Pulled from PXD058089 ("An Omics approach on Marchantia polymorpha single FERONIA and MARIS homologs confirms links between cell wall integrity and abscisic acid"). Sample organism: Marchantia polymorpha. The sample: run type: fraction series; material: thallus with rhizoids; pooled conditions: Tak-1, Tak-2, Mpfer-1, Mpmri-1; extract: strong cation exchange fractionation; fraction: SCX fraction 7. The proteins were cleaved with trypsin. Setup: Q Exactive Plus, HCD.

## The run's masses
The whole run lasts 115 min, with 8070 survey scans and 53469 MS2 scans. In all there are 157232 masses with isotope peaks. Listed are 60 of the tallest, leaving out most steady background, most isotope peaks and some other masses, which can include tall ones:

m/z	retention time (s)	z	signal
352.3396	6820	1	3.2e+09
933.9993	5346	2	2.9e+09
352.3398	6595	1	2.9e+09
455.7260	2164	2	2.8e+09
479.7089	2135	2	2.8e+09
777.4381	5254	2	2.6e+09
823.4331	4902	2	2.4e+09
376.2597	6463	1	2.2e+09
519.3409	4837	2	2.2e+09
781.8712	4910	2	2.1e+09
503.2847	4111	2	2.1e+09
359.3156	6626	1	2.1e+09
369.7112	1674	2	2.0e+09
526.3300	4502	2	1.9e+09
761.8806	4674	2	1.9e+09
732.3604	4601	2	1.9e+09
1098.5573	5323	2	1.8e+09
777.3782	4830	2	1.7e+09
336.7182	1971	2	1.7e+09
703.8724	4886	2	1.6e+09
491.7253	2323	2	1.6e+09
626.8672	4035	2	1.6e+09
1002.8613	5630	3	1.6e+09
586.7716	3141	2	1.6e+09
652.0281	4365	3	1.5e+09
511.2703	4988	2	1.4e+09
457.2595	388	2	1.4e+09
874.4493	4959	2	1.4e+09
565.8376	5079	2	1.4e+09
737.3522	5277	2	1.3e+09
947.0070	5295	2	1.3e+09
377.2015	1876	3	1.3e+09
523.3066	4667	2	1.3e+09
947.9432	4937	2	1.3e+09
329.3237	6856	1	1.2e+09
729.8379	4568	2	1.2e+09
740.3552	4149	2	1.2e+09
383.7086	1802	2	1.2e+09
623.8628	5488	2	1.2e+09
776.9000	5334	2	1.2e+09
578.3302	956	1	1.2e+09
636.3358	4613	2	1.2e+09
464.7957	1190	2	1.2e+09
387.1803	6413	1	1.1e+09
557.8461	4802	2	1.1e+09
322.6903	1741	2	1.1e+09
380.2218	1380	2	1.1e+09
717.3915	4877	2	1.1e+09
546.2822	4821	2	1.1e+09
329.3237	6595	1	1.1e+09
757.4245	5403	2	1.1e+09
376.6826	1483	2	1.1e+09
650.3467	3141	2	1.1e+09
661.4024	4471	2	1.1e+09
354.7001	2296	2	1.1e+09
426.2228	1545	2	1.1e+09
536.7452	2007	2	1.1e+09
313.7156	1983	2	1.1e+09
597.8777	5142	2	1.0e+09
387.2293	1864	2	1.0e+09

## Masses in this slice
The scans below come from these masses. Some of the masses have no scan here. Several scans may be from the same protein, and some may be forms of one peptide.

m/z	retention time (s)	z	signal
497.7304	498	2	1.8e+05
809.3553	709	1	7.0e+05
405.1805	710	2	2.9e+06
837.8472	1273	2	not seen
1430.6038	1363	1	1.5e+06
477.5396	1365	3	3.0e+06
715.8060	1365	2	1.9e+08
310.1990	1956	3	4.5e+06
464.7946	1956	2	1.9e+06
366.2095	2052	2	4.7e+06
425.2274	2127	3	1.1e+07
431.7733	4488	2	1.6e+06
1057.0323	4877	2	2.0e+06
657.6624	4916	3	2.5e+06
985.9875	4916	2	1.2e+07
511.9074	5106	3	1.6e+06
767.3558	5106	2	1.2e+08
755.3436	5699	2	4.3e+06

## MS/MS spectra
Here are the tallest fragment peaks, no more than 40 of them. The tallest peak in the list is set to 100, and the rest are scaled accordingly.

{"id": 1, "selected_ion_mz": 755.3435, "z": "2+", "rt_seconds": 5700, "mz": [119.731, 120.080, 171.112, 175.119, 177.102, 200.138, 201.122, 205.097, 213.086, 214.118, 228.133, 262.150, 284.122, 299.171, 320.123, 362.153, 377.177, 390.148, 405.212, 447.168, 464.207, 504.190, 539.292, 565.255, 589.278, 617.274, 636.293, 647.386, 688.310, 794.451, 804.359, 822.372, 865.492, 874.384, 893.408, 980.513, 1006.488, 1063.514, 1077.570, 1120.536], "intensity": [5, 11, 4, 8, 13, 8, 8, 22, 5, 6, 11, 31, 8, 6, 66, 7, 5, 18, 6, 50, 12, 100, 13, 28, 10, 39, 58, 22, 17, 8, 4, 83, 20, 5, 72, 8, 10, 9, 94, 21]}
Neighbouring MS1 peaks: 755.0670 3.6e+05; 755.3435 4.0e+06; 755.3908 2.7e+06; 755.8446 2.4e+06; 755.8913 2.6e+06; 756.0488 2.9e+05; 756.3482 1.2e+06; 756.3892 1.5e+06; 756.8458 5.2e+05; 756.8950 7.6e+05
Shortlist: {"C(+39.99)FVGGLAWATSDSR": "70%"}
Protein: RRM domain-containing protein (AXG93_2415s1390, A0A176VUT7), if the peptide is right
Fragment matches: 120.080 [imm(F)] | 171.112 [GL internal] | 175.119 [y(1)] | 214.118 [VGG internal] | 228.133 [GGL internal] | 262.150 [y(2)] | 299.171 [GGLA internal] | 362.153 [a(3)] | 377.177 [y(3)] | 390.148 [b(3)] | 447.168 [b(4)] | 464.207 [y(4)] | 504.190 [b(5)] | 565.255 [y(5)] | 589.278 [a(6)] | 617.274 [b(6)] | 636.293 [y(6)] | 688.310 [b(7)] | 804.359 [y(7)-H2O] | 822.372 [y(7)] | 874.384 [b(8)] | 893.408 [y(8)] | 1006.488 [y(9)] | 1063.514 [y(10)] | 1120.536 [y(11)]

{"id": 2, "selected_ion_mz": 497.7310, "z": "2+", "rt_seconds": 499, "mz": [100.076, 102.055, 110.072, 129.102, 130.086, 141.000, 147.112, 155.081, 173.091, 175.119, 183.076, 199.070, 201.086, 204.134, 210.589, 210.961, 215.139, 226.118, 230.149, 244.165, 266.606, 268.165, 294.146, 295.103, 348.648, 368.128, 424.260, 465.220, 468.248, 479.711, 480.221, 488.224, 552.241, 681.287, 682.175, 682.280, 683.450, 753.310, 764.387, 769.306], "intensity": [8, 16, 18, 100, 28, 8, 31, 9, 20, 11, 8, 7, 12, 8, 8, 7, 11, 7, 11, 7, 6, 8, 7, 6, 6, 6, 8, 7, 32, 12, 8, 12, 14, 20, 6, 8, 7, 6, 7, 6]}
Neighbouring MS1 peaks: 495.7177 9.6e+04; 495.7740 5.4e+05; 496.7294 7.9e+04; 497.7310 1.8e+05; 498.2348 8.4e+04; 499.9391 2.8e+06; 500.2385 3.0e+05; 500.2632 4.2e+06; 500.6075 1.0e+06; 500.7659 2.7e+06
Shortlist: {"EAIESM(+15.99)NGK": "99%"}
Protein: RRM domain-containing protein (AXG93_2415s1390, A0A176VUT7)
Fragment matches: 102.055 [a(1)] | 129.102 [y(1)-H2O] | 130.086 [y(1)-NH3] | 147.112 [y(1)] | 173.091 [a(2)] | 183.076 [b(2)-H2O] | 201.086 [b(2)] | 204.134 [y(2)] | 552.241 [y(5)] | 681.287 [y(6)]

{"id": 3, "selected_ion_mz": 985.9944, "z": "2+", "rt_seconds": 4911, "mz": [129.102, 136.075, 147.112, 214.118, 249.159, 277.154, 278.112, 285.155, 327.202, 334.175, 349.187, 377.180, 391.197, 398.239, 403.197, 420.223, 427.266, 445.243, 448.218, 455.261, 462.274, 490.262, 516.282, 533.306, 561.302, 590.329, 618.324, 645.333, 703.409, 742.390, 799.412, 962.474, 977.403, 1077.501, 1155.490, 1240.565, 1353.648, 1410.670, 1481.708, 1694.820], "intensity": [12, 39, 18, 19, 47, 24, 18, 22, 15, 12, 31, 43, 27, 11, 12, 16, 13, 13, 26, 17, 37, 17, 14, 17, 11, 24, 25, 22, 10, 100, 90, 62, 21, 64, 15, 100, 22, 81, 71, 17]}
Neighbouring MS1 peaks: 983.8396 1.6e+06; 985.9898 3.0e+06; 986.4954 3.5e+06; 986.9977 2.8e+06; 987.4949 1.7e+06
Shortlist: {"IYGGVAGLYDYGPPGC(+57.02)AIK": "90%"}
Protein: glycine--tRNA ligase (AXG93_2852s1130, A0A176WKK4)
Fragment matches: 129.102 [y(1)-H2O] | 136.075 [imm(Y)] | 147.112 [y(1)] | 214.118 [GGV internal] | 249.159 [a(2)] | 277.154 [b(2)] | 278.112 [YGG internal] | 285.155 [GGVA internal] | 334.175 [b(3)] | 377.180 [YGGV internal] | 391.197 [b(4)] | 462.274 [a(5)] | 490.262 [b(5)] | 533.306 [a(6)] | 561.302 [b(6)] | 590.329 [a(7)] | 618.324 [b(7)] | 645.333 [y(6)] | 742.390 [y(7)] | 799.412 [y(8)] | 962.474 [y(9)] | 1077.501 [y(10)] | 1240.565 [y(11)] | 1353.648 [y(12)] | 1410.670 [y(13)] | 1481.708 [y(14)] | 1694.820 [y(17)]

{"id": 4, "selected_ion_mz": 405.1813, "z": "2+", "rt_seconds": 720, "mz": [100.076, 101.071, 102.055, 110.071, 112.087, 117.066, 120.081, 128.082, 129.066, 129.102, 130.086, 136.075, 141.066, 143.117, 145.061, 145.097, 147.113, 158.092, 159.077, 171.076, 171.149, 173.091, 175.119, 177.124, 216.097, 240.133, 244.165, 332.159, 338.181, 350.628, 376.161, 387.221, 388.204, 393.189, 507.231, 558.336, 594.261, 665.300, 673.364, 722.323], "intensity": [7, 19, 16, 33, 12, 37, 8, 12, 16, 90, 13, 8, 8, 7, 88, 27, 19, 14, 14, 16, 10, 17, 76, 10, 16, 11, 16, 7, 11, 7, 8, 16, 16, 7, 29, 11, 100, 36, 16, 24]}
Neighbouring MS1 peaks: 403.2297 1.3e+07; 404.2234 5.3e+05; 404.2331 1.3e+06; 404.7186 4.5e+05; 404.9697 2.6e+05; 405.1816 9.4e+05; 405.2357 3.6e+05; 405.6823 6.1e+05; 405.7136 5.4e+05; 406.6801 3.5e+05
Shortlist: {"SGASNW(+31.99)R": "90%"}
Protein: RRM domain-containing protein (AXG93_2415s1390, A0A176VUT7)
Fragment matches: 101.071 [GA-CO internal] | 112.087 [imm(R-NH3)] | 117.066 [a(2)] | 129.066 [GA internal] | 141.066 [AS-H2O internal] | 145.061 [b(2)] | 158.092 [y(1)-NH3] | 159.077 [AS internal] | 175.119 [y(1)] | 216.097 [b(3)] | 376.161 [y(2)-NH3] | 393.189 [y(2)] | 507.231 [y(3)] | 594.261 [y(4)] | 665.300 [y(5)] | 722.323 [y(6)]

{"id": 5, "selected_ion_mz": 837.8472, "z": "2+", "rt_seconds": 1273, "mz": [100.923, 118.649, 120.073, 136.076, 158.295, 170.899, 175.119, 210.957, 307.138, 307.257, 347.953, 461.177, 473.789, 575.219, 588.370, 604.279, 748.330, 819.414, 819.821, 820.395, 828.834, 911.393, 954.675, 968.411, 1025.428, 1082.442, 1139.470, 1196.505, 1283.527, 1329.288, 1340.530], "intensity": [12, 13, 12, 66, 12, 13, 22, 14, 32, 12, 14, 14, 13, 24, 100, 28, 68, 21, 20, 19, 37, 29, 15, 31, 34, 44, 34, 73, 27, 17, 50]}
Shortlist: {"GGGYGSGGGGGYGSGGGGGSGR": "90%"}
Protein: RRM domain-containing protein (AXG93_2415s1390, A0A176VUT7)
Fragment matches: 136.076 [imm(Y)] | 175.119 [y(1)] | 461.177 [b(6)-H2O] | 575.219 [b(8)-H2O] | 604.279 [y(8)] | 748.330 [y(10)] | 828.834 [parent-H2O++] | 911.393 [y(11)] | 968.411 [y(12)] | 1025.428 [y(13)] | 1082.442 [y(14)] | 1139.470 [y(15)] | 1196.505 [y(16)] | 1283.527 [y(17)] | 1340.530 [y(18)]

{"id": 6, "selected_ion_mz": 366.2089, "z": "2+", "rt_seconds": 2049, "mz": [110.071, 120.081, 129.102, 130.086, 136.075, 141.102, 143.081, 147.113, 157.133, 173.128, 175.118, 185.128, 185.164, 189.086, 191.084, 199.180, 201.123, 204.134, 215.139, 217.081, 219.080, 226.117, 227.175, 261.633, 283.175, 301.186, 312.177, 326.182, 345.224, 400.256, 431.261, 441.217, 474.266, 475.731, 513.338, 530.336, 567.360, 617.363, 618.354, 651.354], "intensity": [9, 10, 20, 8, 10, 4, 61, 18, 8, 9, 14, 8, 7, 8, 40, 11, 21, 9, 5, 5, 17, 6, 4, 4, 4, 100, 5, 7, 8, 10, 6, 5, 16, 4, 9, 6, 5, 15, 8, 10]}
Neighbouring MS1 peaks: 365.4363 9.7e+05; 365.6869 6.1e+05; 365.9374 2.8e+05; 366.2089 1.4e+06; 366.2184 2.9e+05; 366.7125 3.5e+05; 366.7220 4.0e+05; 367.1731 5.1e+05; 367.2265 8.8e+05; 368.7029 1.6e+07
Shortlist: {"SMLVPGK": "99%"}
Protein: Vacuolar protein sorting-associated protein 29 (AXG93_1617s1060, A0A176W8D3)
Fragment matches: 129.102 [y(1)-H2O] | 130.086 [y(1)-NH3] | 147.113 [y(1)] | 191.084 [a(2)] | 204.134 [y(2)] | 219.080 [b(2)] | 283.175 [y(3)-H2O] | 301.186 [y(3)] | 400.256 [y(4)] | 513.338 [y(5)]

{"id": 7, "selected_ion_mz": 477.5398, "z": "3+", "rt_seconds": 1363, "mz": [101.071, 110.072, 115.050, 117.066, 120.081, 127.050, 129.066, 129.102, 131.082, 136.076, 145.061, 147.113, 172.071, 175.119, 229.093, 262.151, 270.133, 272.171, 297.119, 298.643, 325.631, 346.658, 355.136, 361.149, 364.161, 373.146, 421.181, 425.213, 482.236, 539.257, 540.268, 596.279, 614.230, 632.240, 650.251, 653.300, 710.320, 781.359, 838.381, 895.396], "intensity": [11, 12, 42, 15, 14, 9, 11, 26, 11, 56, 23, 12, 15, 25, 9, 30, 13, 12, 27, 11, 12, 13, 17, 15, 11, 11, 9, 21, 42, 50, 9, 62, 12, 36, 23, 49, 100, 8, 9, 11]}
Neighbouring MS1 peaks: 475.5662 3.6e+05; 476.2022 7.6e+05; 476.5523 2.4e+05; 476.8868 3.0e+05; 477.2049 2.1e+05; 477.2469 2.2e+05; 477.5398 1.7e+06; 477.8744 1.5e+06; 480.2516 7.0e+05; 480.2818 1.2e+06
Shortlist: {"SGGGGGYGGAGGGGGYSR": "99%"}
Protein: RRM domain-containing protein (AXG93_2415s1390, A0A176VUT7)
Fragment matches: 101.071 [GA-CO internal] | 115.050 [GG internal] | 117.066 [a(2)] | 127.050 [b(2)-H2O] | 129.066 [GA internal] | 136.076 [imm(Y)] | 145.061 [b(2)] | 172.071 [GGG internal] | 175.119 [y(1)] | 229.093 [GGGG internal] | 262.151 [y(2)] | 270.133 [y(5)++] | 298.643 [y(6)++] | 346.658 [y(8)-H2O++] | 355.136 [b(6)-H2O] | 373.146 [b(6)] | 425.213 [y(3)] | 482.236 [y(4)] | 539.257 [y(5)] | 596.279 [y(6)] | 632.240 [b(9)-H2O] | 650.251 [b(9)] | 653.300 [y(7)] | 710.320 [y(8)] | 781.359 [y(9)] | 838.381 [y(10)] | 895.396 [y(11)]

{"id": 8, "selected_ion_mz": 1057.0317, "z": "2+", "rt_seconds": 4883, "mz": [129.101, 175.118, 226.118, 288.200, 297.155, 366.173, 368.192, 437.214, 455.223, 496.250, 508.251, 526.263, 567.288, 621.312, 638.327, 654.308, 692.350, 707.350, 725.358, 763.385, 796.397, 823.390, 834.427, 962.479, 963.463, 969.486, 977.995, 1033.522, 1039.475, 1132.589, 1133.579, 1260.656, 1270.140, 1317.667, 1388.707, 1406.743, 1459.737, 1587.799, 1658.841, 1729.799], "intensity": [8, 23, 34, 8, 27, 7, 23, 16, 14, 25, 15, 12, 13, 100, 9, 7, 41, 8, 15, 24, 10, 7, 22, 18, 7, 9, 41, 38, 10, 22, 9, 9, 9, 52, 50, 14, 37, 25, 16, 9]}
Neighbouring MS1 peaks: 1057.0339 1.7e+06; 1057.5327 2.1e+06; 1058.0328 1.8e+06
Shortlist: {"SAPQAAQAAGQVAQAAAPYWR": "99%"}
Protein: ATP synthase subunit epsilon, mitochondrial (AXG93_461s1130, A0A176VF18)
Fragment matches: 175.118 [y(1)] | 226.118 [PQ internal] | 297.155 [APQ internal] | 366.173 [b(4)-H2O] | 368.192 [APQA internal] | 437.214 [b(5)-H2O] | 455.223 [b(5)] | 496.250 [PQAAQ internal] | 508.251 [b(6)-H2O] | 526.263 [b(6)] | 567.288 [PQAAQA internal] | 621.312 [y(4)] | 692.350 [y(5)] | 707.350 [b(8)-H2O] | 725.358 [b(8)] | 763.385 [y(6)] | 796.397 [b(9)] | 834.427 [y(7)] | 962.479 [y(8)] | 963.463 [b(11)-H2O] | 969.486 [y(19)-NH3++] | 977.995 [y(19)++] | 1033.522 [y(9)] | 1132.589 [y(10)] | 1133.579 [b(13)-H2O] | 1260.656 [y(11)] | 1317.667 [y(12)] | 1388.707 [y(13)] | 1459.737 [y(14)] | 1587.799 [y(15)] | 1658.841 [y(16)]

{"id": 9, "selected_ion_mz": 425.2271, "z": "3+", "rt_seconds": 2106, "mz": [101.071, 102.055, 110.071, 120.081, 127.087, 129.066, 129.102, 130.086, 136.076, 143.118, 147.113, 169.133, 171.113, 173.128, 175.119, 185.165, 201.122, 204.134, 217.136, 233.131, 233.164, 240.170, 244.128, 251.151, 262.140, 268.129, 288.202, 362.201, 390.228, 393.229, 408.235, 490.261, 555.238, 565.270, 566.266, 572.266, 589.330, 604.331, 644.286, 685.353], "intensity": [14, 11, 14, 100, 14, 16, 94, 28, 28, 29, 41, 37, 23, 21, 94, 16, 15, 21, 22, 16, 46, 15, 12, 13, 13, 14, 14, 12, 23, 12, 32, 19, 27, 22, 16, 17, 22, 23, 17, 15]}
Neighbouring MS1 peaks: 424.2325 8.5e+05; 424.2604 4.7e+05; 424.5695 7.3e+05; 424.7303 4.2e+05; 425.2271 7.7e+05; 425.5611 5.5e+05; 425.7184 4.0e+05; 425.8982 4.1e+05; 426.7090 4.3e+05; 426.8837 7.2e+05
Shortlist: unidentified

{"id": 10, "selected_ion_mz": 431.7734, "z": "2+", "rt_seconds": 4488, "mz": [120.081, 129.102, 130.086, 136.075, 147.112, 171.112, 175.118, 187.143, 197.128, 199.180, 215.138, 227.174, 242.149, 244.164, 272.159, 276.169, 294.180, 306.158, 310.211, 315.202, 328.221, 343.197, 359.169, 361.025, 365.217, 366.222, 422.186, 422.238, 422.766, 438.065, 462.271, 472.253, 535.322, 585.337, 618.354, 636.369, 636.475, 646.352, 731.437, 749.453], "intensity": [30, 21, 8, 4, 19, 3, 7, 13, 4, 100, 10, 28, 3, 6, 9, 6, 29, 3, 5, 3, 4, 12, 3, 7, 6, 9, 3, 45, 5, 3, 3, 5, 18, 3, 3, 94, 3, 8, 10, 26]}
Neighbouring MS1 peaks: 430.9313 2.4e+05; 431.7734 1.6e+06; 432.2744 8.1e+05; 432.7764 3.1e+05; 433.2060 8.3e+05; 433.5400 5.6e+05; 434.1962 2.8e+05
Shortlist: {"LLTIGAFK": "99%"}
Protein: Vacuolar protein sorting-associated protein 29 (AXG93_1617s1060, A0A176W8D3)
Fragment matches: 120.081 [imm(F)] | 129.102 [y(1)-H2O] | 130.086 [y(1)-NH3] | 147.112 [y(1)] | 171.112 [IG internal] | 187.143 [LT-CO internal] | 197.128 [LT-H2O internal] | 199.180 [a(2)] | 215.138 [LT internal] | 227.174 [b(2)] | 242.149 [IGA internal] | 272.159 [TIG internal] | 276.169 [y(2)-H2O] | 294.180 [y(2)] | 310.211 [b(3)-H2O] | 328.221 [b(3)] | 343.197 [TIGA internal] | 365.217 [y(3)] | 366.222 [y(7)-H2O++] | 422.238 [y(4)] | 422.766 [parent-H2O++] | 535.322 [y(5)] | 618.354 [y(6)-H2O] | 636.369 [y(6)] | 731.437 [y(7)-H2O] | 749.453 [y(7)]

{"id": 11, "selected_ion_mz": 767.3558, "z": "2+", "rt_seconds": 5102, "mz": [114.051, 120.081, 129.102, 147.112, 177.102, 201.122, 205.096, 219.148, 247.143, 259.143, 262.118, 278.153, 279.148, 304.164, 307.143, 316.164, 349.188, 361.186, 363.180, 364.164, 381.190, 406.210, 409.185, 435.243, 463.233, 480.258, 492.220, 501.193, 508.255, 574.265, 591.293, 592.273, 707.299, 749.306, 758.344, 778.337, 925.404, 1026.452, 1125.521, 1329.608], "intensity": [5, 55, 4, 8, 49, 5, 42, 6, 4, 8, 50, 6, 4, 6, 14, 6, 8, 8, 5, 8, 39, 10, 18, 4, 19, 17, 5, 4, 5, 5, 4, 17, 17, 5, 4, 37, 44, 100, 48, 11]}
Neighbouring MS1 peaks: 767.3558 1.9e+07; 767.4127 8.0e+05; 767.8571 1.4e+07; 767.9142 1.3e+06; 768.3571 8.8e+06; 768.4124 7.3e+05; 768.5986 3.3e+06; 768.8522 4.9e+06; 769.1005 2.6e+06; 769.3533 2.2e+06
Shortlist: {"GFGFVTFADENAMK": "99%"}
Protein: RRM domain-containing protein (AXG93_2415s1390, A0A176VUT7)
Fragment matches: 120.081 [imm(F)] | 129.102 [y(1)-H2O] | 147.112 [y(1)] | 177.102 [a(2)] | 201.122 [VT internal] | 205.096 [b(2)] | 219.148 [FV-CO internal] | 247.143 [FV internal] | 262.118 [b(3)] | 278.153 [y(2)] | 304.164 [GFV internal] | 349.188 [y(3)] | 381.190 [a(4)] | 409.185 [b(4)] | 463.233 [y(4)] | 480.258 [a(5)] | 508.255 [b(5)] | 574.265 [y(5)-H2O] | 591.293 [b(6)-H2O] | 592.273 [y(5)] | 707.299 [y(6)] | 758.344 [parent-H2O++] | 778.337 [y(7)] | 925.404 [y(8)] | 1026.452 [y(9)] | 1125.521 [y(10)] | 1329.608 [y(12)]

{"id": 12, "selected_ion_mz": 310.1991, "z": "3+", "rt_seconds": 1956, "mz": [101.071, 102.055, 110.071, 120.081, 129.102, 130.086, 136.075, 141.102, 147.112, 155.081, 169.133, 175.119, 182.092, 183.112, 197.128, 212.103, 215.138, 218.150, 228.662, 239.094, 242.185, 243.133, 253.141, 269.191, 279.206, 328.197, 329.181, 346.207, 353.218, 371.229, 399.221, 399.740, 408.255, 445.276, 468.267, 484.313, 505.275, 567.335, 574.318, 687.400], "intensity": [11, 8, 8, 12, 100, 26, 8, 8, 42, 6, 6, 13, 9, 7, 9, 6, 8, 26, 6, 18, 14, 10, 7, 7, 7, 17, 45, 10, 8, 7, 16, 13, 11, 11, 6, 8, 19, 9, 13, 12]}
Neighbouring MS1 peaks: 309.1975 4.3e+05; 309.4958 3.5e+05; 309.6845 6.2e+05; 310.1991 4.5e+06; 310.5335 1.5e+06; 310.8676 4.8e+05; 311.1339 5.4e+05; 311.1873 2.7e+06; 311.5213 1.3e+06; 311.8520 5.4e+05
Shortlist: {"LKLEVQAK": "99%"}
Protein: glycine--tRNA ligase (AXG93_2852s1130, A0A176WKK4)
Fragment matches: 101.071 [imm(Q)] | 102.055 [imm(E)] | 129.102 [y(1)-H2O] | 130.086 [y(1)-NH3] | 147.112 [y(1)] | 169.133 [b(3)-H2O++] | 215.138 [LE-CO internal] | 218.150 [y(2)] | 242.185 [b(2)] | 243.133 [LE internal] | 328.197 [y(3)-H2O] | 329.181 [y(3)-NH3] | 346.207 [y(3)] | 353.218 [KLE-H2O internal] | 371.229 [KLE internal] | 399.740 [y(7)-NH3++] | 408.255 [y(7)++] | 445.276 [y(4)] | 484.313 [b(4)] | 574.318 [y(5)] | 687.400 [y(6)]

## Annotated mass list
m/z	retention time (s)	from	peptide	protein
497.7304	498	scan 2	EAIESM(+15.99)NGK	RRM domain-containing protein (A0A176VUT7)
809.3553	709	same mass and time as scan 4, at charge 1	SGASNW(+31.99)R	RRM domain-containing protein (A0A176VUT7)
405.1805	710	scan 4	SGASNW(+31.99)R	RRM domain-containing protein (A0A176VUT7)
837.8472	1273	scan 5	GGGYGSGGGGGYGSGGGGGSGR	RRM domain-containing protein (A0A176VUT7)
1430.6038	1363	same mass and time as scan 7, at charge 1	SGGGGGYGGAGGGGGYSR	RRM domain-containing protein (A0A176VUT7)
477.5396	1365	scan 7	SGGGGGYGGAGGGGGYSR	RRM domain-containing protein (A0A176VUT7)
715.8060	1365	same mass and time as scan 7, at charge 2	SGGGGGYGGAGGGGGYSR	RRM domain-containing protein (A0A176VUT7)
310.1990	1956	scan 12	LKLEVQAK	glycine--tRNA ligase (A0A176WKK4)
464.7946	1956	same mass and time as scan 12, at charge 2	LKLEVQAK	glycine--tRNA ligase (A0A176WKK4)
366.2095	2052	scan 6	SMLVPGK	Vacuolar protein sorting-associated protein 29 (A0A176W8D3)
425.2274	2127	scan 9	unlabelled	-
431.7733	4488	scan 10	LLTIGAFK	Vacuolar protein sorting-associated protein 29 (A0A176W8D3)
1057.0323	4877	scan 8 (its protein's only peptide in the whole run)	SAPQAAQAAGQVAQAAAPYWR	ATP synthase subunit epsilon, mitochondrial (A0A176VF18) (rests on one peptide)
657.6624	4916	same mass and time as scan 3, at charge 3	IYGGVAGLYDYGPPGC(+57.02)AIK	glycine--tRNA ligase (A0A176WKK4)
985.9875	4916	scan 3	IYGGVAGLYDYGPPGC(+57.02)AIK	glycine--tRNA ligase (A0A176WKK4)
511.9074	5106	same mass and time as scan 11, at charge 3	GFGFVTFADENAMK	RRM domain-containing protein (A0A176VUT7)
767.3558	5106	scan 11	GFGFVTFADENAMK	RRM domain-containing protein (A0A176VUT7)
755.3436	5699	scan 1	C(+39.99)FVGGLAWATSDSR (uncertain)	RRM domain-containing protein (A0A176VUT7), if the peptide is right

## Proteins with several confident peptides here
- Scans 2, 4, 5, 7 and 11: 5 peptides of RRM domain-containing protein (AXG93_2415s1390, A0A176VUT7). These scans cover residues 87-109, 139-156 and 184-212 of its 221 residues. Scan 1 may belong here too.
- Scans 3 and 12: 2 peptides of glycine--tRNA ligase (AXG93_2852s1130, A0A176WKK4). These scans cover residues 52-59 and 100-118 of its 696 residues.
- Scans 6 and 10: 2 peptides of Vacuolar protein sorting-associated protein 29 (AXG93_1617s1060, A0A176W8D3). These scans cover residues 25-31 and 75-82 of its 158 residues.